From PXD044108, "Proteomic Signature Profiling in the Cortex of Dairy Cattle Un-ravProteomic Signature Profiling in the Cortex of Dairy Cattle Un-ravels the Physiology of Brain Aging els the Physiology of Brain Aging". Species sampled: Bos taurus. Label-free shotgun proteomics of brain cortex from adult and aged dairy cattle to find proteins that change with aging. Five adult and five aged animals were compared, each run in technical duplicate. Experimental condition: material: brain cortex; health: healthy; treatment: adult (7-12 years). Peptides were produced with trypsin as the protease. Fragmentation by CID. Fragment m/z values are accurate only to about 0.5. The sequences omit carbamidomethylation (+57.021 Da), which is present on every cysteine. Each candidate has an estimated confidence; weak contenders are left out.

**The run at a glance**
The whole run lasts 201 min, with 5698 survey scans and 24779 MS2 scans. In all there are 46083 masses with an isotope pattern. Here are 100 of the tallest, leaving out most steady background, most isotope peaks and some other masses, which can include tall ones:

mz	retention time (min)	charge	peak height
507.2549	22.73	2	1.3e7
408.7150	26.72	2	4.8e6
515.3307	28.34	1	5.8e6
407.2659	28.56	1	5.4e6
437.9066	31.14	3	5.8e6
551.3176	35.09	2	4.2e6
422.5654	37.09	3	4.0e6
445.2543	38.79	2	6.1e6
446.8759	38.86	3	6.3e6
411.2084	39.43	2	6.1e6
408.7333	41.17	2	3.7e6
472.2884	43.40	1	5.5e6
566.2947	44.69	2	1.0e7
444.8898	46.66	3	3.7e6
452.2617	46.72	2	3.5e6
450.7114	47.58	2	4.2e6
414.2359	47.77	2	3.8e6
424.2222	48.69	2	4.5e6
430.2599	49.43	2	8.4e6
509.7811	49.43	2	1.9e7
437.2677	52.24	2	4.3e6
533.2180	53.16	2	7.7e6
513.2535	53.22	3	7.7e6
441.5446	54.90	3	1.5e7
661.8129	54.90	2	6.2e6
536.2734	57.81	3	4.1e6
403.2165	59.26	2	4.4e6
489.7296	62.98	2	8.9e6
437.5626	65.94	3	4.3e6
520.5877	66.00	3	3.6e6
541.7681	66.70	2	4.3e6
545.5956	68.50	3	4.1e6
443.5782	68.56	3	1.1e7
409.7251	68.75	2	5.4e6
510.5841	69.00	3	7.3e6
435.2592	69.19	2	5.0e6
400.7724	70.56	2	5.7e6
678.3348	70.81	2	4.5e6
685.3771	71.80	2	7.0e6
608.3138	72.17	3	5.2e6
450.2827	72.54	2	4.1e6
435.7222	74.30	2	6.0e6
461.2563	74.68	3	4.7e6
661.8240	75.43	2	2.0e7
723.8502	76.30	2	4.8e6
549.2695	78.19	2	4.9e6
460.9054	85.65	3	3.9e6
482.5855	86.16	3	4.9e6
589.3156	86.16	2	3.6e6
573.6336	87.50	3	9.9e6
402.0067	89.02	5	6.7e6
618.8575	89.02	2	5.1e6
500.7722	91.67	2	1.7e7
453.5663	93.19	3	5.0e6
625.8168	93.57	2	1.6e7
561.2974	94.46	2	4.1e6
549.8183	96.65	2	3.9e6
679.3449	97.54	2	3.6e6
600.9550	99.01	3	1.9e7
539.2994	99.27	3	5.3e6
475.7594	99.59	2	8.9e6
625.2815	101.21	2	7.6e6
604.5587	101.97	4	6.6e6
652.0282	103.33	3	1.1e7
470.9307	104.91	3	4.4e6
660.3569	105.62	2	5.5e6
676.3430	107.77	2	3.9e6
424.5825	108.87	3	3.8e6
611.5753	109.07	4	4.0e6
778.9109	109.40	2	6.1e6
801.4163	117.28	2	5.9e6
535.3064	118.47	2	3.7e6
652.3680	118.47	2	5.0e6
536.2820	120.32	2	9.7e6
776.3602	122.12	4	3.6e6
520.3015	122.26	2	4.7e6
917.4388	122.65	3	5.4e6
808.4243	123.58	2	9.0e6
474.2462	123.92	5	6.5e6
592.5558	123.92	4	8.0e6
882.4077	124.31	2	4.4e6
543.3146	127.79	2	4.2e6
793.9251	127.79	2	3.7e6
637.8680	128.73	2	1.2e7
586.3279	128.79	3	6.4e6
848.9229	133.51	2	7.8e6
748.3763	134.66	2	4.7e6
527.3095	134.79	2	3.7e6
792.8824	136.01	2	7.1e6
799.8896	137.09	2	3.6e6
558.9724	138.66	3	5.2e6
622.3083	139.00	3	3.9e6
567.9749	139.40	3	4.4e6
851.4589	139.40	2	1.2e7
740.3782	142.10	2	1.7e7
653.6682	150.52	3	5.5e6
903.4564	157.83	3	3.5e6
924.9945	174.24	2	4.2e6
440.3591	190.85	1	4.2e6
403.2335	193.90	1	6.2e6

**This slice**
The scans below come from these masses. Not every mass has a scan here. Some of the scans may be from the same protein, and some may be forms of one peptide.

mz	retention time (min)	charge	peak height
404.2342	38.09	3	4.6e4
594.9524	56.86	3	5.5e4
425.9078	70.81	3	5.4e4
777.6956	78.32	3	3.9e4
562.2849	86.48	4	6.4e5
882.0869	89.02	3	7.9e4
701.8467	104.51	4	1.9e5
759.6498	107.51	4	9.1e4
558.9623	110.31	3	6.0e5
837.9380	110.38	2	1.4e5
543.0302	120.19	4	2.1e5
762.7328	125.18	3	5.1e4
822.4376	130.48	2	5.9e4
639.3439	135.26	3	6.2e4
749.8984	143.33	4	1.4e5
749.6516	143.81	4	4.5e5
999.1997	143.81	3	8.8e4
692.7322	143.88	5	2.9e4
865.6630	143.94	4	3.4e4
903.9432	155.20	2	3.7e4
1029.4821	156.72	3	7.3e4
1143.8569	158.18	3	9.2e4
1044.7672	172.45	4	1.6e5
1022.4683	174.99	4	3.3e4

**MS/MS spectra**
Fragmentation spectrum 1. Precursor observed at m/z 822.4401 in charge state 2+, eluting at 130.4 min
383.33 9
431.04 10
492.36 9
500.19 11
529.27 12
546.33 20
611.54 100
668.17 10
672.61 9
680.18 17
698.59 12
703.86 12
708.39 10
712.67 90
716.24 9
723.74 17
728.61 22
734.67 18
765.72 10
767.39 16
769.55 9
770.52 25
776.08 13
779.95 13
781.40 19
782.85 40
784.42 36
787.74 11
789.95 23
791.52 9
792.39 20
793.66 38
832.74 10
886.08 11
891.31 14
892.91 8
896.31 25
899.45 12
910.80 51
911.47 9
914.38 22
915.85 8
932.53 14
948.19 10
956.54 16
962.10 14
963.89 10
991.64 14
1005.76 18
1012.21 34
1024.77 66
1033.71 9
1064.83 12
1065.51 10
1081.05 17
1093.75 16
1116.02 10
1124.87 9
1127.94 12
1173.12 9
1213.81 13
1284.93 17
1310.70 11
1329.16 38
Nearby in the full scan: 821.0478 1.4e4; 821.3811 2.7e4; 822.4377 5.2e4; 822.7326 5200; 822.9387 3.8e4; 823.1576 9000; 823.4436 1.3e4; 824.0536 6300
Proposed sequence: WEDDSTVVTPIILR
Reliability: 90%
Also possible: -
From: 1-phosphatidylinositol 4,5-bisphosphate phosphodiesterase beta-1 (PLCB1, P10894)
Fragment ions:
383.33 9 ?
431.04 10 ?
492.36 9 ?
500.19 11 ?
529.27 12 ?
546.33 20 b4
611.54 100 y5
668.17 10 ?
672.61 9 ?
680.18 17 ?
698.59 12 ?
703.86 12 ?
708.39 10 ?
712.67 90 y6
716.24 9 ?
723.74 17 ?
728.61 22 ?
734.67 18 ?
765.72 10 ?
767.39 16 ?
769.55 9 ?
770.52 25 ?
776.08 13 ?
779.95 13 ?
781.40 19 ?
782.85 40 ?
784.42 36 ?
787.74 11 ?
789.95 23 ?
791.52 9 ?
792.39 20 ?
793.66 38 ?
832.74 10 ?
886.08 11 ?
891.31 14 ?
892.91 8 ?
896.31 25 ?
899.45 12 ?
910.80 51 y8
911.47 9 ?
914.38 22 ?
915.85 8 ?
932.53 14 b8
948.19 10 ?
956.54 16 ?
962.10 14 ?
963.89 10 ?
991.64 14 ?
1005.76 18 ?
1012.21 34 ?
1024.77 66 ?
1033.71 9 b9
1064.83 12 ?
1065.51 10 ?
1081.05 17 ?
1093.75 16 ?
1116.02 10 ?
1124.87 9 ?
1127.94 12 ?
1173.12 9 ?
1213.81 13 y11
1284.93 17 ?
1310.70 11 ?
1329.16 38 y12

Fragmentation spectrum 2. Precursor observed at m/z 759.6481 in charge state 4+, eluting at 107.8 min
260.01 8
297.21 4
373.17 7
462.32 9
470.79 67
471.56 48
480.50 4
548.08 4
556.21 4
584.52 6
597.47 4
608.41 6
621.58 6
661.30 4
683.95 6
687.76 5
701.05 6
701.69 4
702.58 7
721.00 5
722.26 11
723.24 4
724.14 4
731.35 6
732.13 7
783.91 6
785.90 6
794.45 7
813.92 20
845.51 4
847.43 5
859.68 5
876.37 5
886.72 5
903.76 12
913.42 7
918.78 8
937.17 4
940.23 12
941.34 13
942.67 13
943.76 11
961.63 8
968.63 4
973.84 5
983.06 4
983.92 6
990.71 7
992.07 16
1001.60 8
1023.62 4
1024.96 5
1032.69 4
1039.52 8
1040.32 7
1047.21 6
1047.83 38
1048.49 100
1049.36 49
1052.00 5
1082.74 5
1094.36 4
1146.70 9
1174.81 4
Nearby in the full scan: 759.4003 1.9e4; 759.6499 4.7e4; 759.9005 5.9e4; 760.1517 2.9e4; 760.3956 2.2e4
Proposed sequence: IPAQ(deam)SVILLHACAHNPTGVDPRPEQWK
Reliability: 30%
Also possible: IPAQSVILLHACAHN(deam)PTGVDPRPEQWK [10%]
The peaks do not settle the modification site.
From: Aspartate aminotransferase, mitochondrial (GOT2, P12344), if the peptide is right
Fragment ions for the leading candidate:
260.01 8 ?
297.21 4 ?
373.17 7 ?
462.32 9 ?
470.79 67 y7²⁺
471.56 48 ?
480.50 4 ?
548.08 4 ?
556.21 4 ?
584.52 6 ?
597.47 4 b6
608.41 6 ?
621.58 6 ?
661.30 4 ?
683.95 6 ?
687.76 5 ?
701.05 6 ?
701.69 4 ?
702.58 7 ?
721.00 5 ?
722.26 11 ?
723.24 4 ?
724.14 4 ?
731.35 6 ?
732.13 7 ?
783.91 6 ?
785.90 6 ?
794.45 7 ?
813.92 20 b15²⁺ or y21³⁺
845.51 4 ?
847.43 5 ?
859.68 5 ?
876.37 5 ?
886.72 5 ?
903.76 12 ?
913.42 7 ?
918.78 8 y24³⁺ or b9-H2O
937.17 4 ?
940.23 12 y7
941.34 13 b18²⁺
942.67 13 y25³⁺
943.76 11 ?
961.63 8 ?
968.63 4 ?
973.84 5 ?
983.06 4 ?
983.92 6 ?
990.71 7 ?
992.07 16 ?
1001.60 8 ?
1023.62 4 ?
1024.96 5 ?
1032.69 4 ?
1039.52 8 b20-H2O²⁺
1040.32 7 ?
1047.21 6 ?
1047.83 38 ?
1048.49 100 b20²⁺
1049.36 49 ?
1052.00 5 ?
1082.74 5 ?
1094.36 4 ?
1146.70 9 ?
1174.81 4 ?

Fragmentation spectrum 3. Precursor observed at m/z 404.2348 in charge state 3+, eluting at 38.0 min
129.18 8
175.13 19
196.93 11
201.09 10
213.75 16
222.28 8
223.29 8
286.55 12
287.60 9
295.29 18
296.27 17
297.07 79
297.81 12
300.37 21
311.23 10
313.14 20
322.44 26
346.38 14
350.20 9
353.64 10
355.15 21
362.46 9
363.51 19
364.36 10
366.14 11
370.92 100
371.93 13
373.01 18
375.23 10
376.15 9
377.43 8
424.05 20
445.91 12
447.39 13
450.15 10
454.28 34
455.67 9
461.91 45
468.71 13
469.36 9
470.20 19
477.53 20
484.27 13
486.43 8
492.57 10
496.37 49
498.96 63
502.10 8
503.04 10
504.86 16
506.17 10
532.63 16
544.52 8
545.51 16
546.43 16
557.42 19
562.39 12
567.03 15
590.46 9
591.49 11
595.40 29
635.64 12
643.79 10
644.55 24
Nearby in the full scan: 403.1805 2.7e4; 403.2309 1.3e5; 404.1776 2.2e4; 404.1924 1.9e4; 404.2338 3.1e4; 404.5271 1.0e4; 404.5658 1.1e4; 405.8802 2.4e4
Proposed sequence: KEPVISSVHSK
Reliability: 90%
Also possible: -
From: P2X purinoceptor (P2RX7, F1MVZ6)
Fragment ions:
129.18 8 ?
175.13 19 ?
196.93 11 ?
201.09 10 ?
213.75 16 ?
222.28 8 ?
223.29 8 ?
286.55 12 ?
287.60 9 ?
295.29 18 ?
296.27 17 ?
297.07 79 ?
297.81 12 ?
300.37 21 ?
311.23 10 ?
313.14 20 ?
322.44 26 ?
346.38 14 ?
350.20 9 ?
353.64 10 ?
355.15 21 b3
362.46 9 ?
363.51 19 ?
364.36 10 ?
366.14 11 ?
370.92 100 ?
371.93 13 ?
373.01 18 ?
375.23 10 ?
376.15 9 ?
377.43 8 ?
424.05 20 ?
445.91 12 ?
447.39 13 ?
450.15 10 ?
454.28 34 b4
455.67 9 ?
461.91 45 ?
468.71 13 ?
469.36 9 ?
470.20 19 y4
477.53 20 y9²⁺
484.27 13 ?
486.43 8 ?
492.57 10 ?
496.37 49 ?
498.96 63 ?
502.10 8 ?
503.04 10 ?
504.86 16 ?
506.17 10 ?
532.63 16 ?
544.52 8 ?
545.51 16 ?
546.43 16 ?
557.42 19 y5
562.39 12 ?
567.03 15 ?
590.46 9 ?
591.49 11 ?
595.40 29 ?
635.64 12 ?
643.79 10 ?
644.55 24 ?

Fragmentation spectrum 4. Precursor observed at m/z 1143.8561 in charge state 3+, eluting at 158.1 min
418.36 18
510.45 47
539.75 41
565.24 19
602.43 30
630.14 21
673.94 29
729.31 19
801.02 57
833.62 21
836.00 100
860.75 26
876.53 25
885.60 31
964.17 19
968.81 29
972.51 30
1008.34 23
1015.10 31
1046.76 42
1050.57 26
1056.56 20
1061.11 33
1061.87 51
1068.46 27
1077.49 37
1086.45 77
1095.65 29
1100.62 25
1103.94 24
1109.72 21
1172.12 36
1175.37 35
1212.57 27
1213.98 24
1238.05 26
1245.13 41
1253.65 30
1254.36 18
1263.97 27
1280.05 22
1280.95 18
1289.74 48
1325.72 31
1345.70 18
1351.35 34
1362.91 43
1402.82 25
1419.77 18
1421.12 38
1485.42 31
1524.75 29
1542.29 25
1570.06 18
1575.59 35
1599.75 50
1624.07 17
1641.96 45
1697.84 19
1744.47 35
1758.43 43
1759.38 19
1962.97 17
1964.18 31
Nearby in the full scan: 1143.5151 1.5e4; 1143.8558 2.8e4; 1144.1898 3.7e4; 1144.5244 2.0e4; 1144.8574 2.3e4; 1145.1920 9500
Proposed sequence: SSWVMTCAYAPSGNFVACGGLDNICSIYSLK via the M+1 peak
Reliability: 85%
Also possible: -
From: Guanine nucleotide-binding protein G(I)/G(S)/G(T) subunit beta-2 (GNB2, P11017)
Fragment ions:
418.36 18 ?
510.45 47 y4
539.75 41 ?
565.24 19 ?
602.43 30 ?
630.14 21 ?
673.94 29 ?
729.31 19 ?
801.02 57 ?
833.62 21 ?
836.00 100 y15²⁺
860.75 26 ?
876.53 25 y16-H2O²⁺
885.60 31 y16²⁺
964.17 19 ?
968.81 29 ?
972.51 30 ?
1008.34 23 ?
1015.10 31 b19-H2O²⁺
1046.76 42 ?
1050.57 26 ?
1056.56 20 ?
1061.11 33 ?
1061.87 51 ?
1068.46 27 b9-H2O
1077.49 37 ?
1086.45 77 b9
1095.65 29 ?
1100.62 25 ?
1103.94 24 ?
1109.72 21 ?
1172.12 36 y22²⁺
1175.37 35 ?
1212.57 27 y10
1213.98 24 ?
1238.05 26 ?
1245.13 41 ?
1253.65 30 y23²⁺
1254.36 18 ?
1263.97 27 ?
1280.05 22 b24²⁺
1280.95 18 ?
1289.74 48 ?
1325.72 31 y11
1345.70 18 ?
1351.35 34 b25-H2O²⁺
1362.91 43 ?
1402.82 25 ?
1419.77 18 y26²⁺
1421.12 38 ?
1485.42 31 y27²⁺
1524.75 29 ?
1542.29 25 ?
1570.06 18 ?
1575.59 35 ?
1599.75 50 y14
1624.07 17 ?
1641.96 45 b30²⁺
1697.84 19 ?
1744.47 35 ?
1758.43 43 ?
1759.38 19 ?
1962.97 17 ?
1964.18 31 ?

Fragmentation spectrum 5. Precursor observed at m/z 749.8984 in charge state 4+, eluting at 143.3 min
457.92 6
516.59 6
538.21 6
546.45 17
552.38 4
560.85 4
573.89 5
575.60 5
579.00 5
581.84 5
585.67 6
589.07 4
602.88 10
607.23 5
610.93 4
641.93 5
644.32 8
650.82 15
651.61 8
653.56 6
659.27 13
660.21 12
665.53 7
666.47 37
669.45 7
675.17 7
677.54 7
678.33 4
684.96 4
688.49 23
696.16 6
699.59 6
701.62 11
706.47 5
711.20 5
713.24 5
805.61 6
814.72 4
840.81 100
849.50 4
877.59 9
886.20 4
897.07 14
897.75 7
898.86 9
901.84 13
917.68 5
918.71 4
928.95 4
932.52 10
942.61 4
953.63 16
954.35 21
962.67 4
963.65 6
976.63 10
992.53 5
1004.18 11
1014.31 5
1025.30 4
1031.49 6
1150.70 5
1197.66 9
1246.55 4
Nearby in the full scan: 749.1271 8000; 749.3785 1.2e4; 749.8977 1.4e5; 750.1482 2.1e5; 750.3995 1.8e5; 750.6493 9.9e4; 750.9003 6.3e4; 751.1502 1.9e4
Proposed sequence: HIADLAGNAEVILPVPAFNVIN(deam)GGSHAGNK
Reliability: 25%
Also possible: HIADLAGNAEVILPVPAFN(deam)VINGGSHAGNK [20%]; HIADLAGNAEVILPVPAFNVINGGSHAGN(deam)K [10%]
The peaks do not settle the modification site.
From: Alpha-enolase (ENO1, Q9XSJ4), if the peptide is right
Fragment ions for the leading candidate:
457.92 6 ?
516.59 6 ?
538.21 6 ?
546.45 17 b11²⁺
552.38 4 ?
560.85 4 ?
573.89 5 ?
575.60 5 ?
579.00 5 ?
581.84 5 ?
585.67 6 ?
589.07 4 ?
602.88 10 b12²⁺
607.23 5 ?
610.93 4 ?
641.93 5 ?
644.32 8 ?
650.82 15 ?
651.61 8 ?
653.56 6 ?
659.27 13 b13²⁺
660.21 12 ?
665.53 7 ?
666.47 37 ?
669.45 7 ?
675.17 7 ?
677.54 7 ?
678.33 4 ?
684.96 4 ?
688.49 23 ?
696.16 6 ?
699.59 6 ?
701.62 11 ?
706.47 5 ?
711.20 5 ?
713.24 5 ?
805.61 6 ?
814.72 4 ?
840.81 100 y17²⁺
849.50 4 ?
877.59 9 ?
886.20 4 ?
897.07 14 y18²⁺
897.75 7 ?
898.86 9 ?
901.84 13 ?
917.68 5 ?
918.71 4 ?
928.95 4 ?
932.52 10 ?
942.61 4 ?
953.63 16 y19²⁺
954.35 21 ?
962.67 4 ?
963.65 6 ?
976.63 10 ?
992.53 5 b10
1004.18 11 ?
1014.31 5 ?
1025.30 4 ?
1031.49 6 ?
1150.70 5 ?
1197.66 9 ?
1246.55 4 ?

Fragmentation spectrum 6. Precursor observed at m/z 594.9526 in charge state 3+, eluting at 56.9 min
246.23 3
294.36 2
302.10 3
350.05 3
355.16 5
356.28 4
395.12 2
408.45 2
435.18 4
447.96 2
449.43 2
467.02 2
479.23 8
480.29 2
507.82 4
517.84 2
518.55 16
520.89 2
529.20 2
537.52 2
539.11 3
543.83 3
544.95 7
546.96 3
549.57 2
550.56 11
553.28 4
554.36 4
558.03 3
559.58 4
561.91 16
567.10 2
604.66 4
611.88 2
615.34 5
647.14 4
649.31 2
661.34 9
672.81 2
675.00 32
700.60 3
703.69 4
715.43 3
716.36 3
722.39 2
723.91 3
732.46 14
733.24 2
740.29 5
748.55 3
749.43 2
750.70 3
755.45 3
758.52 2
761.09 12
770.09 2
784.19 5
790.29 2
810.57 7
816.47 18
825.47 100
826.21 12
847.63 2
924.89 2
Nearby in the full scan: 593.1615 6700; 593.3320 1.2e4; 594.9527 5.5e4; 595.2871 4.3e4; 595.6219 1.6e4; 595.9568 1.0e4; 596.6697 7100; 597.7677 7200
Proposed sequence: VVVHKETEISPEDGED
Reliability: 90%
Also possible: -
From: Protein 4.1 (EPB41L3, E1B7S3)
Fragment ions:
246.23 3 ?
294.36 2 ?
302.10 3 ?
350.05 3 ?
355.16 5 ?
356.28 4 ?
395.12 2 ?
408.45 2 ?
435.18 4 ?
447.96 2 ?
449.43 2 ?
467.02 2 ?
479.23 8 ?
480.29 2 ?
507.82 4 ?
517.84 2 ?
518.55 16 b9²⁺
520.89 2 ?
529.20 2 ?
537.52 2 ?
539.11 3 ?
543.83 3 ?
544.95 7 ?
546.96 3 ?
549.57 2 ?
550.56 11 ?
553.28 4 ?
554.36 4 ?
558.03 3 ?
559.58 4 ?
561.91 16 b10²⁺
567.10 2 ?
604.66 4 ?
611.88 2 ?
615.34 5 ?
647.14 4 ?
649.31 2 ?
661.34 9 y6
672.81 2 ?
675.00 32 y12²⁺ or b12²⁺
700.60 3 ?
703.69 4 ?
715.43 3 ?
716.36 3 ?
722.39 2 ?
723.91 3 ?
732.46 14 b13²⁺
733.24 2 ?
740.29 5 ?
748.55 3 ?
749.43 2 ?
750.70 3 ?
755.45 3 ?
758.52 2 ?
761.09 12 b14²⁺
770.09 2 ?
784.19 5 ?
790.29 2 ?
810.57 7 ?
816.47 18 b15-H2O²⁺
825.47 100 b15²⁺
826.21 12 ?
847.63 2 ?
924.89 2 ?

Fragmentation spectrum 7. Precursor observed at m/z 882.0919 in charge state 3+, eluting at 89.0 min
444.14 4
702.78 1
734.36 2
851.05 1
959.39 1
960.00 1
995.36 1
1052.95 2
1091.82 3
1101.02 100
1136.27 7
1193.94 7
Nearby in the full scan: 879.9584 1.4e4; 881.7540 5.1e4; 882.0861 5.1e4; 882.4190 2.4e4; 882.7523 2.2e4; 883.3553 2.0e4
Proposed sequence: FAPQGAVACLTAISDFYYTVM(ox)FR
Reliability: 45%
Also possible: -
From: Selenoprotein N (SELENON, A0AAF6DM51), if the peptide is right
Fragment ions:
444.14 4 b4
702.78 1 ?
734.36 2 ?
851.05 1 ?
959.39 1 ?
960.00 1 ?
995.36 1 ?
1052.95 2 ?
1091.82 3 ?
1101.02 100 y19²⁺
1136.27 7 ?
1193.94 7 ?

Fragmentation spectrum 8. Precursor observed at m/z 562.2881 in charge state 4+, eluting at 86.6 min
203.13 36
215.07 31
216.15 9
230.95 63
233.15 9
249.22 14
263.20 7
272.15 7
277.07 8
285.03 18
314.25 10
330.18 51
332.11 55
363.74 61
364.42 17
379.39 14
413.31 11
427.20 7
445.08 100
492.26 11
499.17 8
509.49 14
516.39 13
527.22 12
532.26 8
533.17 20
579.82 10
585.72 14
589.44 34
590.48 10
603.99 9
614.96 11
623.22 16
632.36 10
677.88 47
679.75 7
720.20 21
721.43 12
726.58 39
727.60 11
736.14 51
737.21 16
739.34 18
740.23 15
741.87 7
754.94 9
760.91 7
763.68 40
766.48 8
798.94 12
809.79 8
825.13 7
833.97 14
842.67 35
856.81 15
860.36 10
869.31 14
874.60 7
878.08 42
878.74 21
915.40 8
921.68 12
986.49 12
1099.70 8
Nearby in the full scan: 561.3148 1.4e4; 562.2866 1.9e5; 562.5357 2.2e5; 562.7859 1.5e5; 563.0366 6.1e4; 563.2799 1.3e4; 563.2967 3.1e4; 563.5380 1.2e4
Proposed sequence: SSVGAPVEVTHNFQVDFVWK
Reliability: 55%
Also possible: SKYLASASTMDHARHGFLPR via the M+1 peak [20%]
The fragments do not clearly separate these candidates.
From: Regulator of nonsense transcripts 1 (UPF1, A0AAA9T089), if the peptide is right
Fragment ions for the leading candidate:
203.13 36 ?
215.07 31 ?
216.15 9 ?
230.95 63 ?
233.15 9 ?
249.22 14 ?
263.20 7 ?
272.15 7 ?
277.07 8 ?
285.03 18 ?
314.25 10 ?
330.18 51 ?
332.11 55 ?
363.74 61 ?
364.42 17 ?
379.39 14 ?
413.31 11 ?
427.20 7 ?
445.08 100 ?
492.26 11 ?
499.17 8 b6
509.49 14 ?
516.39 13 ?
527.22 12 ?
532.26 8 ?
533.17 20 b11²⁺
579.82 10 ?
585.72 14 ?
589.44 34 ?
590.48 10 ?
603.99 9 ?
614.96 11 ?
623.22 16 ?
632.36 10 ?
677.88 47 ?
679.75 7 ?
720.20 21 ?
721.43 12 ?
726.58 39 ?
727.60 11 ?
736.14 51 ?
737.21 16 ?
739.34 18 ?
740.23 15 ?
741.87 7 ?
754.94 9 ?
760.91 7 ?
763.68 40 ?
766.48 8 ?
798.94 12 ?
809.79 8 ?
825.13 7 y13²⁺
833.97 14 ?
842.67 35 ?
856.81 15 ?
860.36 10 ?
869.31 14 ?
874.60 7 y14²⁺
878.08 42 ?
878.74 21 ?
915.40 8 ?
921.68 12 y7
986.49 12 ?
1099.70 8 ?

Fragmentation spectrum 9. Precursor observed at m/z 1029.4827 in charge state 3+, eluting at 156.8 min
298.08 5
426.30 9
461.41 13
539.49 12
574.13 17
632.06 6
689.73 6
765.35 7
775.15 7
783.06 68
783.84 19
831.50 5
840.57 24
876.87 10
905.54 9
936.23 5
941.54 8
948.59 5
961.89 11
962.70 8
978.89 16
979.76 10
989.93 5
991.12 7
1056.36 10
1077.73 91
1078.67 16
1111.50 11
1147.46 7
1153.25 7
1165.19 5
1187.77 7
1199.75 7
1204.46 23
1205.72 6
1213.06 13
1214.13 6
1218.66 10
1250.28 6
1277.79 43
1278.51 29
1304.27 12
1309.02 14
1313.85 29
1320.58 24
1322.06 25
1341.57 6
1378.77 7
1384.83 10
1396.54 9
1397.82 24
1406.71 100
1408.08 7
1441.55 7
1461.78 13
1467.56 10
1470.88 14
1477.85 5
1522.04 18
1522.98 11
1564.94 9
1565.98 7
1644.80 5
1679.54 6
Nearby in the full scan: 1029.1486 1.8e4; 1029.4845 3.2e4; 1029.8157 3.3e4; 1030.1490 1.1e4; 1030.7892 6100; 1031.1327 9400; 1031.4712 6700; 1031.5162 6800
Proposed sequence: SFIR(cit)DYPVVSIEDPFDQDDWEAWQK
Reliability: 55%
Also possible: SFIRDYPVVSIEDPFDQDDWEAWQK via the M+1 peak [20%]
Deamidation and a 13C precursor both add about 1 Da.
From: Alpha-enolase (ENO1, Q9XSJ4), if the peptide is right
Fragment ions for the leading candidate:
298.08 5 ?
426.30 9 ?
461.41 13 y3
539.49 12 y8²⁺
574.13 17 ?
632.06 6 ?
689.73 6 ?
765.35 7 b6-H2O
775.15 7 ?
783.06 68 y12²⁺
783.84 19 ?
831.50 5 y13-H2O²⁺
840.57 24 y13²⁺
876.87 10 ?
905.54 9 ?
936.23 5 ?
941.54 8 b16²⁺
948.59 5 ?
961.89 11 y15²⁺
962.70 8 ?
978.89 16 ?
979.76 10 ?
989.93 5 ?
991.12 7 ?
1056.36 10 ?
1077.73 91 y8
1078.67 16 ?
1111.50 11 ?
1147.46 7 ?
1153.25 7 ?
1165.19 5 ?
1187.77 7 ?
1199.75 7 ?
1204.46 23 ?
1205.72 6 y9
1213.06 13 ?
1214.13 6 ?
1218.66 10 ?
1250.28 6 ?
1277.79 43 b21²⁺
1278.51 29 ?
1304.27 12 ?
1309.02 14 ?
1313.85 29 b22²⁺
1320.58 24 y10
1322.06 25 ?
1341.57 6 ?
1378.77 7 ?
1384.83 10 ?
1396.54 9 ?
1397.82 24 b23-H2O²⁺
1406.71 100 b23²⁺
1408.08 7 ?
1441.55 7 ?
1461.78 13 b24-H2O²⁺
1467.56 10 y11
1470.88 14 b24²⁺
1477.85 5 ?
1522.04 18 ?
1522.98 11 ?
1564.94 9 y12
1565.98 7 y12 M+1
1644.80 5 ?
1679.54 6 ?

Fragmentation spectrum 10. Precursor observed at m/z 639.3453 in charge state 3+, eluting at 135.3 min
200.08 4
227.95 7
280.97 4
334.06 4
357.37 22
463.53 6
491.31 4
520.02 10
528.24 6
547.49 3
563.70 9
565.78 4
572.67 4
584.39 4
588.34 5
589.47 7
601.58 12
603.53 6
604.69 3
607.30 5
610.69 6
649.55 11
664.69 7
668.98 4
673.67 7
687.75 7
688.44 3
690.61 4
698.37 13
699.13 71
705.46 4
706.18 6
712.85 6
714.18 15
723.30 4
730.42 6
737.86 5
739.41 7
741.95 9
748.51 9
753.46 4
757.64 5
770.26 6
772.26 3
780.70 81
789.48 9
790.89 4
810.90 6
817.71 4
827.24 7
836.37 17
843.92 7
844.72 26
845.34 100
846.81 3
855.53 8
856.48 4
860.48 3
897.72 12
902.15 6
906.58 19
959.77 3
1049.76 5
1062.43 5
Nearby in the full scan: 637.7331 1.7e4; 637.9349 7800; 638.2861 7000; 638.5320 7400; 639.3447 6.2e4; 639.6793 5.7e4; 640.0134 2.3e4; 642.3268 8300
Proposed sequence: NLEYVATSIHEAVTKIQ
Reliability: 99%
Also possible: -
From: Aspartate aminotransferase, cytoplasmic (GOT1, P33097)
Fragment ions:
200.08 4 a2
227.95 7 b2
280.97 4 ?
334.06 4 ?
357.37 22 ?
463.53 6 ?
491.31 4 ?
520.02 10 b4 or y9²⁺
528.24 6 ?
547.49 3 ?
563.70 9 y15³⁺ or y10²⁺
565.78 4 ?
572.67 4 ?
584.39 4 ?
588.34 5 y5
589.47 7 ?
601.58 12 y16³⁺
603.53 6 ?
604.69 3 ?
607.30 5 ?
610.69 6 ?
649.55 11 y12²⁺
664.69 7 b12²⁺
668.98 4 ?
673.67 7 ?
687.75 7 ?
688.44 3 ?
690.61 4 ?
698.37 13 ?
699.13 71 y13²⁺
705.46 4 ?
706.18 6 ?
712.85 6 ?
714.18 15 b13²⁺
723.30 4 ?
730.42 6 ?
737.86 5 ?
739.41 7 ?
741.95 9 ?
748.51 9 ?
753.46 4 ?
757.64 5 ?
770.26 6 y7-H2O
772.26 3 ?
780.70 81 y14²⁺
789.48 9 ?
790.89 4 ?
810.90 6 ?
817.71 4 ?
827.24 7 ?
836.37 17 y15-NH3²⁺ or y15-H2O²⁺
843.92 7 ?
844.72 26 ?
845.34 100 y15²⁺
846.81 3 ?
855.53 8 ?
856.48 4 ?
860.48 3 ?
897.72 12 ?
902.15 6 ?
906.58 19 ?
959.77 3 ?
1049.76 5 ?
1062.43 5 ?

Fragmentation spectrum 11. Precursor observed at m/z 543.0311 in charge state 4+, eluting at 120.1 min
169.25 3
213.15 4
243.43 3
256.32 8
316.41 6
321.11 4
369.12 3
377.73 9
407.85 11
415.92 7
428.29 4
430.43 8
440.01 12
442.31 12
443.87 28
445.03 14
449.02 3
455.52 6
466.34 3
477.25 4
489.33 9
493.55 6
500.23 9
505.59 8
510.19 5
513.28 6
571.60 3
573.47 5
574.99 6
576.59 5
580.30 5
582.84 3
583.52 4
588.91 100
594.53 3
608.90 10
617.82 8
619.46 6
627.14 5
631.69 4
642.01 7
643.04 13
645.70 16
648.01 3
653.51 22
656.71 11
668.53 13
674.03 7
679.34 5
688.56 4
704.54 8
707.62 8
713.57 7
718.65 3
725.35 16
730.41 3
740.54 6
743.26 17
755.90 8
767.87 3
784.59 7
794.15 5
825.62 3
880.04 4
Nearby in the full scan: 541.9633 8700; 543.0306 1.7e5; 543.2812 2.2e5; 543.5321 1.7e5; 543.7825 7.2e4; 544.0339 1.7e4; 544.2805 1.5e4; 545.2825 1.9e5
Proposed sequence: KEFSPFGSIASAKVMLEDGR
Reliability: 65%
Also possible: -
From: a variant or close relative of Polyadenylate-binding protein 1 (PABPC1, P61286), if the peptide is right
Fragment ions:
169.25 3 ?
213.15 4 ?
243.43 3 ?
256.32 8 ?
316.41 6 ?
321.11 4 ?
369.12 3 ?
377.73 9 ?
407.85 11 ?
415.92 7 ?
428.29 4 ?
430.43 8 ?
440.01 12 ?
442.31 12 ?
443.87 28 ?
445.03 14 ?
449.02 3 ?
455.52 6 ?
466.34 3 ?
477.25 4 ?
489.33 9 ?
493.55 6 ?
500.23 9 ?
505.59 8 ?
510.19 5 ?
513.28 6 ?
571.60 3 ?
573.47 5 ?
574.99 6 ?
576.59 5 ?
580.30 5 ?
582.84 3 ?
583.52 4 ?
588.91 100 y11²⁺
594.53 3 ?
608.90 10 ?
617.82 8 ?
619.46 6 ?
627.14 5 ?
631.69 4 ?
642.01 7 ?
643.04 13 ?
645.70 16 y12²⁺
648.01 3 ?
653.51 22 ?
656.71 11 ?
668.53 13 ?
674.03 7 ?
679.34 5 ?
688.56 4 ?
704.54 8 ?
707.62 8 ?
713.57 7 ?
718.65 3 ?
725.35 16 b14²⁺
730.41 3 ?
740.54 6 ?
743.26 17 ?
755.90 8 ?
767.87 3 ?
784.59 7 ?
794.15 5 ?
825.62 3 ?
880.04 4 ?

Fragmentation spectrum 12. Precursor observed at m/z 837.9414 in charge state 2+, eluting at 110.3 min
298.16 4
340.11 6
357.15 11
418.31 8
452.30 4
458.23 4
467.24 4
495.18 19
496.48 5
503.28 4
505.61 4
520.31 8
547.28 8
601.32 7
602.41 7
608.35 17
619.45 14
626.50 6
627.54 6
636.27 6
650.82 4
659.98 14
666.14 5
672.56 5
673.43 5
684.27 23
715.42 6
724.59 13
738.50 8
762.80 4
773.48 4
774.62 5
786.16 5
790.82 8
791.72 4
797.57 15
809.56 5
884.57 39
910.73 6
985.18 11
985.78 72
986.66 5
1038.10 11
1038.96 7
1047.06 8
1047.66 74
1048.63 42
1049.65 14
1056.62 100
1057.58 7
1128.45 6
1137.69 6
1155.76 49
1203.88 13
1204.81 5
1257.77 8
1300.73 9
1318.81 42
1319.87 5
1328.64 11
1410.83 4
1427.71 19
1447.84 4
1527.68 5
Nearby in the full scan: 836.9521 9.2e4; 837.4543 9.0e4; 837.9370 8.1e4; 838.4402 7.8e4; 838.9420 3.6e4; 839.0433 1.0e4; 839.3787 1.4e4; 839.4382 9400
Proposed sequence: NLEYVATSIHEAVTK
Reliability: 99%
Also possible: -
From: Aspartate aminotransferase, cytoplasmic (GOT1, P33097)
Fragment ions:
298.16 4 ?
340.11 6 b3-NH3
357.15 11 b3
418.31 8 y4
452.30 4 ?
458.23 4 ?
467.24 4 ?
495.18 19 ?
496.48 5 ?
503.28 4 b4-NH3
505.61 4 ?
520.31 8 b4
547.28 8 y5
601.32 7 b5-H2O
602.41 7 b5-NH3
608.35 17 ?
619.45 14 b5
626.50 6 ?
627.54 6 ?
636.27 6 ?
650.82 4 ?
659.98 14 y12²⁺
666.14 5 ?
672.56 5 b6-H2O
673.43 5 b6-NH3
684.27 23 y6
715.42 6 ?
724.59 13 y13²⁺
738.50 8 ?
762.80 4 ?
773.48 4 b7-H2O
774.62 5 b7-NH3
786.16 5 ?
790.82 8 ?
791.72 4 ?
797.57 15 y7
809.56 5 ?
884.57 39 y8
910.73 6 ?
985.18 11 ?
985.78 72 y9
986.66 5 y9 M+1
1038.10 11 ?
1038.96 7 ?
1047.06 8 ?
1047.66 74 ?
1048.63 42 ?
1049.65 14 ?
1056.62 100 y10
1057.58 7 y10 M+1
1128.45 6 b10
1137.69 6 y11-H2O
1155.76 49 y11
1203.88 13 ?
1204.81 5 ?
1257.77 8 b11
1300.73 9 y12-H2O or a12
1318.81 42 y12
1319.87 5 y12 M+1
1328.64 11 b12
1410.83 4 b13-NH3
1427.71 19 b13
1447.84 4 y13
1527.68 5 ?

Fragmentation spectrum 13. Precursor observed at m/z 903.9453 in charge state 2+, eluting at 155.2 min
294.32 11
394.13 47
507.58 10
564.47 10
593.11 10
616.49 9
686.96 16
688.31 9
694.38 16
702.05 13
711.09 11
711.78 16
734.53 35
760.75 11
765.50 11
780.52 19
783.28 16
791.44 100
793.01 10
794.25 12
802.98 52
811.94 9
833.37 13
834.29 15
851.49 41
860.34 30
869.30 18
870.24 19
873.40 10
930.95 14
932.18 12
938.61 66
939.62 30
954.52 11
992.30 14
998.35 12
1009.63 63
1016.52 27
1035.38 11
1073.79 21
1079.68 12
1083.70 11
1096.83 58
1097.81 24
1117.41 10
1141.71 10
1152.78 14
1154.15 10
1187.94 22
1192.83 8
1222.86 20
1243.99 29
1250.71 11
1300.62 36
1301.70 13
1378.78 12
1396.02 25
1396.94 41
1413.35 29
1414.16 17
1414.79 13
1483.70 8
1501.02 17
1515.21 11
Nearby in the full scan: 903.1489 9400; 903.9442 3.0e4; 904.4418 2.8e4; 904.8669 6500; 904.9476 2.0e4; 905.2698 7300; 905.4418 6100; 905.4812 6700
Proposed sequence: ALYDTFSAFGNILSCK
Reliability: 99%
Also possible: -
From: Polyadenylate-binding protein 1 (PABPC1, P61286)
Fragment ions:
294.32 11 ?
394.13 47 y3
507.58 10 y4
564.47 10 b5
593.11 10 ?
616.49 9 ?
686.96 16 ?
688.31 9 ?
694.38 16 ?
702.05 13 ?
711.09 11 ?
711.78 16 ?
734.53 35 y6
760.75 11 ?
765.50 11 ?
780.52 19 b7-H2O
783.28 16 ?
791.44 100 y7
793.01 10 ?
794.25 12 ?
802.98 52 y14-H2O²⁺
811.94 9 y14²⁺
833.37 13 ?
834.29 15 ?
851.49 41 b8-H2O
860.34 30 ?
869.30 18 ?
870.24 19 ?
873.40 10 ?
930.95 14 ?
932.18 12 ?
938.61 66 y8
939.62 30 y8 M+1
954.52 11 ?
992.30 14 ?
998.35 12 ?
1009.63 63 y9
1016.52 27 b9
1035.38 11 ?
1073.79 21 b10
1079.68 12 y10-NH3
1083.70 11 ?
1096.83 58 y10
1097.81 24 y10 M+1
1117.41 10 ?
1141.71 10 ?
1152.78 14 ?
1154.15 10 ?
1187.94 22 ?
1192.83 8 ?
1222.86 20 ?
1243.99 29 y11
1250.71 11 ?
1300.62 36 b12
1301.70 13 b12 M+1
1378.78 12 ?
1396.02 25 ?
1396.94 41 ?
1413.35 29 ?
1414.16 17 ?
1414.79 13 ?
1483.70 8 ?
1501.02 17 b14
1515.21 11 ?

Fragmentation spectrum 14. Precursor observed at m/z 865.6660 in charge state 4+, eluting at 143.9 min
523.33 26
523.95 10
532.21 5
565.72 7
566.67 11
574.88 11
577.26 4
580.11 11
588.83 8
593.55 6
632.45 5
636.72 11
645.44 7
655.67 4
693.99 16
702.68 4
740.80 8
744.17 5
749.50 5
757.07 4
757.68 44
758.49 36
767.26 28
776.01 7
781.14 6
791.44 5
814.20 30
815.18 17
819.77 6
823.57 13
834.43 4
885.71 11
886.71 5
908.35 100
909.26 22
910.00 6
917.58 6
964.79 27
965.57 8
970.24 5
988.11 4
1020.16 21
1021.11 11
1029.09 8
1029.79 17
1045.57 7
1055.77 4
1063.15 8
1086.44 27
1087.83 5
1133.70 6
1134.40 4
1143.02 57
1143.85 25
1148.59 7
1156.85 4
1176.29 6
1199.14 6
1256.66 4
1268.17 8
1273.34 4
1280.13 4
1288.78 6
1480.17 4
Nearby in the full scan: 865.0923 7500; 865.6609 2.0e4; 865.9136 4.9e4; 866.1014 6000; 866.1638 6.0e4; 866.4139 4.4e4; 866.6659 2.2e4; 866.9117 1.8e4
Proposed sequence: EGSSHNWQHIIDQIGMFCYTGLKPEQVER
Reliability: 99%
Also possible: -
From: Aspartate aminotransferase, mitochondrial (GOT2, P12344)
Fragment ions:
523.33 26 ?
523.95 10 ?
532.21 5 b9²⁺
565.72 7 ?
566.67 11 ?
574.88 11 ?
577.26 4 ?
580.11 11 ?
588.83 8 b10²⁺
593.55 6 ?
632.45 5 ?
636.72 11 ?
645.44 7 b11²⁺
655.67 4 ?
693.99 16 ?
702.68 4 ?
740.80 8 ?
744.17 5 ?
749.50 5 ?
757.07 4 ?
757.68 44 y6
758.49 36 ?
767.26 28 b13²⁺
776.01 7 ?
781.14 6 ?
791.44 5 ?
814.20 30 y13²⁺ or b14-H2O²⁺
815.18 17 ?
819.77 6 ?
823.57 13 b14²⁺
834.43 4 ?
885.71 11 y7
886.71 5 y7 M+1
908.35 100 y15²⁺ or b8-H2O
909.26 22 ?
910.00 6 ?
917.58 6 b16²⁺
964.79 27 y16²⁺
965.57 8 ?
970.24 5 ?
988.11 4 ?
1020.16 21 ?
1021.11 11 ?
1029.09 8 ?
1029.79 17 ?
1045.57 7 ?
1055.77 4 y9
1063.15 8 ?
1086.44 27 ?
1087.83 5 ?
1133.70 6 ?
1134.40 4 ?
1143.02 57 y19²⁺
1143.85 25 ?
1148.59 7 ?
1156.85 4 ?
1176.29 6 ?
1199.14 6 y20²⁺
1256.66 4 ?
1268.17 8 ?
1273.34 4 ?
1280.13 4 ?
1288.78 6 ?
1480.17 4 ?

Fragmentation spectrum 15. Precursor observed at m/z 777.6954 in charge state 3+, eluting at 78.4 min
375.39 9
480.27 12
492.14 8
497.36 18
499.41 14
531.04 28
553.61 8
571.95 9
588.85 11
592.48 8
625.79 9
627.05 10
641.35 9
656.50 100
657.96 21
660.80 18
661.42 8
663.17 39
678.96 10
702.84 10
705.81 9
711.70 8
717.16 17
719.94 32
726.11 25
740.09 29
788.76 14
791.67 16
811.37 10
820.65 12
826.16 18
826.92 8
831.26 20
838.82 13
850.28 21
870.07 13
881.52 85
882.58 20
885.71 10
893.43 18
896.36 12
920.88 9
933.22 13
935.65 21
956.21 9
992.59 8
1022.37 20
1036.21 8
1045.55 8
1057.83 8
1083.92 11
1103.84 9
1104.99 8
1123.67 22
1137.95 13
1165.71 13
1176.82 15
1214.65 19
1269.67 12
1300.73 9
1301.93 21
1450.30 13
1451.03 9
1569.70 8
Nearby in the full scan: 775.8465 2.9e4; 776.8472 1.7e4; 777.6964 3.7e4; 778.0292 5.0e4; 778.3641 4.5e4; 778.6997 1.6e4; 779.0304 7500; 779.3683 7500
Proposed sequence: MESSDIETETAQQPQPPSVEK
Reliability: 99%
Also possible: -
From: Protein 4.1 (EPB41L3, E1B7S3)
Fragment ions:
375.39 9 y3
480.27 12 ?
492.14 8 ?
497.36 18 ?
499.41 14 ?
531.04 28 ?
553.61 8 ?
571.95 9 ?
588.85 11 b11-H2O²⁺
592.48 8 ?
625.79 9 ?
627.05 10 ?
641.35 9 ?
656.50 100 y6
657.96 21 ?
660.80 18 ?
661.42 8 ?
663.17 39 b6
678.96 10 ?
702.84 10 ?
705.81 9 ?
711.70 8 ?
717.16 17 ?
719.94 32 y13²⁺
726.11 25 b13²⁺
740.09 29 ?
788.76 14 ?
791.67 16 ?
811.37 10 ?
820.65 12 ?
826.16 18 ?
826.92 8 ?
831.26 20 ?
838.82 13 b15²⁺
850.28 21 ?
870.07 13 ?
881.52 85 y8
882.58 20 y8 M+1
885.71 10 ?
893.43 18 b8
896.36 12 ?
920.88 9 ?
933.22 13 ?
935.65 21 b17²⁺
956.21 9 ?
992.59 8 y18²⁺ or y9-NH3
1022.37 20 b9
1036.21 8 y19²⁺
1045.55 8 ?
1057.83 8 ?
1083.92 11 ?
1103.84 9 ?
1104.99 8 ?
1123.67 22 b10
1137.95 13 ?
1165.71 13 ?
1176.82 15 ?
1214.65 19 ?
1269.67 12 ?
1300.73 9 ?
1301.93 21 ?
1450.30 13 ?
1451.03 9 ?
1569.70 8 ?

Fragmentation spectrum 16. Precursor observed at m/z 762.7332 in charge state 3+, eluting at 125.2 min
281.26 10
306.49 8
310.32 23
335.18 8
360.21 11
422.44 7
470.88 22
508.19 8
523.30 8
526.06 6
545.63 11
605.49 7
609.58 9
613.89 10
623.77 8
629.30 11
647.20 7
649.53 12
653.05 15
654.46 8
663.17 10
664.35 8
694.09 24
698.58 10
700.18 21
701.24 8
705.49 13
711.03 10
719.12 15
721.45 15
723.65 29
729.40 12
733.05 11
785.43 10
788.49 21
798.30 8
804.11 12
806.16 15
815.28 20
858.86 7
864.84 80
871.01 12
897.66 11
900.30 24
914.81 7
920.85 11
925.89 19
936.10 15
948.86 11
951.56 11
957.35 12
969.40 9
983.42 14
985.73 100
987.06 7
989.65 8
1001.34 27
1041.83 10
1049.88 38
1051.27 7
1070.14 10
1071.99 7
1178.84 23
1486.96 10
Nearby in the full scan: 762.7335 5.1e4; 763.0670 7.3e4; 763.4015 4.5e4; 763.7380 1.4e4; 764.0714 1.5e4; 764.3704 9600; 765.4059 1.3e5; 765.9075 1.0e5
Proposed sequence: TSQGNAVNPIWEEEPIVFKK
Reliability: 99%
Also possible: -
From: 1-phosphatidylinositol 4,5-bisphosphate phosphodiesterase beta-1 (PLCB1, P10894)
Fragment ions:
281.26 10 ?
306.49 8 ?
310.32 23 ?
335.18 8 ?
360.21 11 ?
422.44 7 y3
470.88 22 ?
508.19 8 ?
523.30 8 ?
526.06 6 ?
545.63 11 ?
605.49 7 ?
609.58 9 ?
613.89 10 ?
623.77 8 ?
629.30 11 ?
647.20 7 ?
649.53 12 b12²⁺
653.05 15 y10²⁺
654.46 8 ?
663.17 10 ?
664.35 8 ?
694.09 24 ?
698.58 10 ?
700.18 21 ?
701.24 8 ?
705.49 13 ?
711.03 10 ?
719.12 15 ?
721.45 15 ?
723.65 29 ?
729.40 12 y19³⁺
733.05 11 ?
785.43 10 ?
788.49 21 ?
798.30 8 ?
804.11 12 ?
806.16 15 y13-H2O²⁺
815.28 20 y13²⁺
858.86 7 ?
864.84 80 y14²⁺
871.01 12 ?
897.66 11 ?
900.30 24 y15²⁺
914.81 7 ?
920.85 11 ?
925.89 19 ?
936.10 15 ?
948.86 11 ?
951.56 11 ?
957.35 12 y16²⁺
969.40 9 ?
983.42 14 ?
985.73 100 y17²⁺
987.06 7 ?
989.65 8 y8
1001.34 27 ?
1041.83 10 ?
1049.88 38 y18²⁺
1051.27 7 ?
1070.14 10 ?
1071.99 7 ?
1178.84 23 ?
1486.96 10 ?

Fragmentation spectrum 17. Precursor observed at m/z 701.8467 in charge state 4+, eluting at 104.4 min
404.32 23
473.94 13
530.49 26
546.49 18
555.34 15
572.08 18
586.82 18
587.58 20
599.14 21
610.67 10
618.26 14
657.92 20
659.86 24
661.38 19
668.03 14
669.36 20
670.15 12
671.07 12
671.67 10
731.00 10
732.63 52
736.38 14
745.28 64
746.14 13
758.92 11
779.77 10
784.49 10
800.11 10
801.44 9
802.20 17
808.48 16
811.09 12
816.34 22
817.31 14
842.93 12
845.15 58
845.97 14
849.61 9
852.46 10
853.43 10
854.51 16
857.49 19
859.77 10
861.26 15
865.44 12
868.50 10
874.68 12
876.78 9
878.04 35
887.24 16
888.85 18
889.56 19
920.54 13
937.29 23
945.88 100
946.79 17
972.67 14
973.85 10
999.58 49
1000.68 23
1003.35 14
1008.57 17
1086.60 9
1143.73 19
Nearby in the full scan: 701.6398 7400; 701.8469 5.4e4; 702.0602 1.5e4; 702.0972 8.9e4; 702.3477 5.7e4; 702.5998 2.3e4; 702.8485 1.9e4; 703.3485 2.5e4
Proposed sequence: no reliable match

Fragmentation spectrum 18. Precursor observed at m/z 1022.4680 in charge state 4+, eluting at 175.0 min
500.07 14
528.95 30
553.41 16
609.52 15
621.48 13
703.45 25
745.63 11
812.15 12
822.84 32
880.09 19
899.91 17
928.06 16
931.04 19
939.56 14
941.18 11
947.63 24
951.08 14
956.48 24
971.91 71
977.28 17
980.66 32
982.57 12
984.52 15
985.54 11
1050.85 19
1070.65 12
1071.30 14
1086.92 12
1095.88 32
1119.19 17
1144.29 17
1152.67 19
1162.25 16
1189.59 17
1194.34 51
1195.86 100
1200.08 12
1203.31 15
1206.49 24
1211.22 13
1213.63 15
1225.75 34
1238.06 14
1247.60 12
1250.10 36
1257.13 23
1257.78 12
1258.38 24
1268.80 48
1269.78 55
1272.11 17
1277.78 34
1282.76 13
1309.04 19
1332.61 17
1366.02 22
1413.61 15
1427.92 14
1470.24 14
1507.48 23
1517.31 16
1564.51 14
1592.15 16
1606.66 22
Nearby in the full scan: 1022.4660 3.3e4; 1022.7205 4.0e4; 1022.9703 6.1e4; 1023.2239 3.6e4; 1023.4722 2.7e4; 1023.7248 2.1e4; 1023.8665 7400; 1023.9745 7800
Proposed sequence: SLGQN(deam)PTEAELQDM(ox)INEVDADGNGTIDFPEFLTMMAR
Reliability: 10%
Also possible: SLGQNPTEAELQ(deam)DM(ox)INEVDADGNGTIDFPEFLTMMAR [10%]; SLGQNPTEAELQDM(ox)IN(deam)EVDADGNGTIDFPEFLTMMAR [5%]; SLGQNPTEAELQDM(ox)INEVDADGN(deam)GTIDFPEFLTMMAR [5%]
The peaks do not settle the modification site.
From: Calmodulin (CALM, P62157), if the peptide is right
Fragment ions for the leading candidate:
500.07 14 ?
528.95 30 ?
553.41 16 ?
609.52 15 y5
621.48 13 ?
703.45 25 ?
745.63 11 ?
812.15 12 ?
822.84 32 b15²⁺
880.09 19 ?
899.91 17 ?
928.06 16 ?
931.04 19 ?
939.56 14 ?
941.18 11 ?
947.63 24 ?
951.08 14 ?
956.48 24 ?
971.91 71 ?
977.28 17 ?
980.66 32 ?
982.57 12 ?
984.52 15 ?
985.54 11 ?
1050.85 19 y19²⁺
1070.65 12 ?
1071.30 14 ?
1086.92 12 b20²⁺
1095.88 32 ?
1119.19 17 ?
1144.29 17 ?
1152.67 19 ?
1162.25 16 ?
1189.59 17 ?
1194.34 51 ?
1195.86 100 ?
1200.08 12 ?
1203.31 15 ?
1206.49 24 ?
1211.22 13 ?
1213.63 15 ?
1225.75 34 ?
1238.06 14 ?
1247.60 12 ?
1250.10 36 ?
1257.13 23 ?
1257.78 12 ?
1258.38 24 ?
1268.80 48 ?
1269.78 55 b12 or y23-H2O²⁺
1272.11 17 ?
1277.78 34 ?
1282.76 13 ?
1309.04 19 b25²⁺
1332.61 17 ?
1366.02 22 b26²⁺
1413.61 15 ?
1427.92 14 ?
1470.24 14 ?
1507.48 23 ?
1517.31 16 ?
1564.51 14 ?
1592.15 16 ?
1606.66 22 ?

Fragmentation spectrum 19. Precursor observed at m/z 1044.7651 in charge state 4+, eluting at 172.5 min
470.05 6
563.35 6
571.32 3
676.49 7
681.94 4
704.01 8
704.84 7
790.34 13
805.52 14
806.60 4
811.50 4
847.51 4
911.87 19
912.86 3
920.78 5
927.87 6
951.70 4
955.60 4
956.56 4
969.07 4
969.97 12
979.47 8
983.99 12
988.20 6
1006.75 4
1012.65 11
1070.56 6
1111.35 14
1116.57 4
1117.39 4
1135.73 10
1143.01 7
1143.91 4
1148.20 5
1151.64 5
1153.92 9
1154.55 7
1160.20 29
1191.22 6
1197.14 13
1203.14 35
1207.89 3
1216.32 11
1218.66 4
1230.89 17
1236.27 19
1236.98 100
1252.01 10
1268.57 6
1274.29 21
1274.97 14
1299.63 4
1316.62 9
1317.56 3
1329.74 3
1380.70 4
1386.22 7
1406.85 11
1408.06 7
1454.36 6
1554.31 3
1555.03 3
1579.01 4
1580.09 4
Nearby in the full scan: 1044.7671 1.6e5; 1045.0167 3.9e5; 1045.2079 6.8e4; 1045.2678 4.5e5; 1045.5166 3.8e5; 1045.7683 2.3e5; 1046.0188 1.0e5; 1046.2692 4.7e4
Proposed sequence: (ac)-ADQLTEEQIAEFQEAFSLFDKDGDGTITTKELGTVMR
Reliability: 90%
Also possible: -
From: a variant or close relative of Calmodulin (CALM, P62157)
Fragment ions:
470.05 6 ?
563.35 6 y5
571.32 3 b5
676.49 7 y6
681.94 4 ?
704.01 8 y13²⁺
704.84 7 ?
790.34 13 y15²⁺
805.52 14 y7
806.60 4 y7 M+1
811.50 4 ?
847.51 4 y16²⁺
911.87 19 y17²⁺
912.86 3 ?
920.78 5 ?
927.87 6 ?
951.70 4 ?
955.60 4 ?
956.56 4 ?
969.07 4 y18²⁺
969.97 12 y26³⁺
979.47 8 ?
983.99 12 ?
988.20 6 ?
1006.75 4 ?
1012.65 11 y27³⁺
1070.56 6 b9
1111.35 14 ?
1116.57 4 ?
1117.39 4 ?
1135.73 10 y10
1143.01 7 ?
1143.91 4 ?
1148.20 5 ?
1151.64 5 ?
1153.92 9 ?
1154.55 7 ?
1160.20 29 ?
1191.22 6 ?
1197.14 13 ?
1203.14 35 ?
1207.89 3 ?
1216.32 11 y22²⁺
1218.66 4 ?
1230.89 17 ?
1236.27 19 ?
1236.98 100 ?
1252.01 10 y23²⁺
1268.57 6 ?
1274.29 21 y34³⁺
1274.97 14 ?
1299.63 4 b22²⁺
1316.62 9 y24²⁺
1317.56 3 ?
1329.74 3 ?
1380.70 4 ?
1386.22 7 ?
1406.85 11 y13
1408.06 7 ?
1454.36 6 ?
1554.31 3 ?
1555.03 3 ?
1579.01 4 y15
1580.09 4 y15 M+1

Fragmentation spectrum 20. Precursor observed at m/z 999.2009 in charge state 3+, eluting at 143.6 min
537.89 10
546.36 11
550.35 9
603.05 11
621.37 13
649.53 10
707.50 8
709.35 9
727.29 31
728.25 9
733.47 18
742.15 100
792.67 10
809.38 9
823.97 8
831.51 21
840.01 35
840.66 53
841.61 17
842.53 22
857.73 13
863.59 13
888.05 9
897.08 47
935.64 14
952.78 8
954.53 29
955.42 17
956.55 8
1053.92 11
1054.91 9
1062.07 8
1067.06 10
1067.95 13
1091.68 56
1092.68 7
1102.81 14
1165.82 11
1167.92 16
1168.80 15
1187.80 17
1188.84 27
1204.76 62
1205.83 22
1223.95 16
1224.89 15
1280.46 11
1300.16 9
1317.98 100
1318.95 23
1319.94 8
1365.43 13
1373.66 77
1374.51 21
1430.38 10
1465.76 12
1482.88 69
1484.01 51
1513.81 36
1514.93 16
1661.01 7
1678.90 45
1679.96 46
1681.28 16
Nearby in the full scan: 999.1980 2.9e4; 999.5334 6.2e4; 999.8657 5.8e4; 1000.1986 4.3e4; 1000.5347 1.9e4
Proposed sequence: HIADLAGNAEVILPVPAFNVINGGSHAGNK
Reliability: 99%
Also possible: -
From: Alpha-enolase (ENO1, Q9XSJ4)
Fragment ions:
537.89 10 ?
546.36 11 b11²⁺
550.35 9 b5
603.05 11 b12²⁺
621.37 13 b6
649.53 10 ?
707.50 8 ?
709.35 9 ?
727.29 31 y8
728.25 9 y8 M+1
733.47 18 ?
742.15 100 y15²⁺
792.67 10 b8 or y24³⁺
809.38 9 ?
823.97 8 ?
831.51 21 ?
840.01 35 y17²⁺
840.66 53 ?
841.61 17 ?
842.53 22 ?
857.73 13 ?
863.59 13 b9
888.05 9 ?
897.08 47 ?
935.64 14 ?
952.78 8 ?
954.53 29 y10
955.42 17 y10 M+1
956.55 8 ?
1053.92 11 ?
1054.91 9 ?
1062.07 8 ?
1067.06 10 y21²⁺
1067.95 13 ?
1091.68 56 b11
1092.68 7 b11 M+1
1102.81 14 y22²⁺
1165.82 11 ?
1167.92 16 y12
1168.80 15 y12 M+1
1187.80 17 b12-NH3
1188.84 27 ?
1204.76 62 b12
1205.83 22 b12 M+1
1223.95 16 y25²⁺
1224.89 15 ?
1280.46 11 y26²⁺
1300.16 9 ?
1317.98 100 b13
1318.95 23 b13 M+1
1319.94 8 ?
1365.43 13 ?
1373.66 77 y28²⁺
1374.51 21 ?
1430.38 10 ?
1465.76 12 ?
1482.88 69 y15
1484.01 51 y15 M+1
1513.81 36 b15
1514.93 16 b15 M+1
1661.01 7 y17-H2O
1678.90 45 y17
1679.96 46 y17 M+1
1681.28 16 ?

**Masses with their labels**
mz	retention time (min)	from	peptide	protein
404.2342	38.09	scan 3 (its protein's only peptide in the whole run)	KEPVISSVHSK	P2RX7 (rests on one peptide)
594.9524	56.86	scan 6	VVVHKETEISPEDGED	EPB41L3
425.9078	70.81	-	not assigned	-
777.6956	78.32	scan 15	MESSDIETETAQQPQPPSVEK	EPB41L3
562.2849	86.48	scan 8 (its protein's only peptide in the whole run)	SSVGAPVEVTHNFQVDFVWK (uncertain)	UPF1, if the peptide is right (rests on one peptide)
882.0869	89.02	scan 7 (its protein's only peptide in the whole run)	FAPQGAVACLTAISDFYYTVM(ox)FR (only a guess)	SELENON, if the peptide is right (rests on one peptide)
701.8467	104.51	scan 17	not assigned	-
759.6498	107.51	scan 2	IPAQ(deam)SVILLHACAHNPTGVDPRPEQWK (only a guess)	GOT2, if the peptide is right
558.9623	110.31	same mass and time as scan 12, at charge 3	NLEYVATSIHEAVTK	GOT1
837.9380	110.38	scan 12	NLEYVATSIHEAVTK	GOT1
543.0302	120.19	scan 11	KEFSPFGSIASAKVMLEDGR (uncertain)	a variant or close relative of PABPC1, if the peptide is right
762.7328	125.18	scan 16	TSQGNAVNPIWEEEPIVFKK	PLCB1
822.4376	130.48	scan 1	WEDDSTVVTPIILR	PLCB1
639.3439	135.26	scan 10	NLEYVATSIHEAVTKIQ	GOT1
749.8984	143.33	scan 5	HIADLAGNAEVILPVPAFNVIN(deam)GGSHAGNK (only a guess)	ENO1, if the peptide is right
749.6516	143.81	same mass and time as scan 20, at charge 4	HIADLAGNAEVILPVPAFNVINGGSHAGNK	ENO1
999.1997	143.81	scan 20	HIADLAGNAEVILPVPAFNVINGGSHAGNK	ENO1
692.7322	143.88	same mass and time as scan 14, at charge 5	EGSSHNWQHIIDQIGMFCYTGLKPEQVER	GOT2
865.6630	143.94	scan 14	EGSSHNWQHIIDQIGMFCYTGLKPEQVER	GOT2
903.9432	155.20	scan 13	ALYDTFSAFGNILSCK	PABPC1
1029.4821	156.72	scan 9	SFIR(cit)DYPVVSIEDPFDQDDWEAWQK (uncertain)	ENO1, if the peptide is right
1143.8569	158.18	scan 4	SSWVMTCAYAPSGNFVACGGLDNICSIYSLK via the M+1 peak	GNB2
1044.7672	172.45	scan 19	(ac)-ADQLTEEQIAEFQEAFSLFDKDGDGTITTKELGTVMR	a variant or close relative of CALM
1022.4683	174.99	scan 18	SLGQN(deam)PTEAELQDM(ox)INEVDADGNGTIDFPEFLTMMAR (only a guess)	CALM, if the peptide is right

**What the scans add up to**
- Scans 1 and 16: 2 peptides of 1-phosphatidylinositol 4,5-bisphosphate phosphodiesterase beta-1 (PLCB1, P10894). These scans cover residues 31-44 and 717-736 of its 1216 residues.
- Scans 6 and 15: 2 peptides of Protein 4.1 (EPB41L3, E1B7S3). These scans cover residues 833-853 and 1080-1095 of its 1095 residues.
- Scans 10 and 12: 2 peptides of Aspartate aminotransferase, cytoplasmic (GOT1, P33097). These scans cover residues 397-413 of its 413 residues.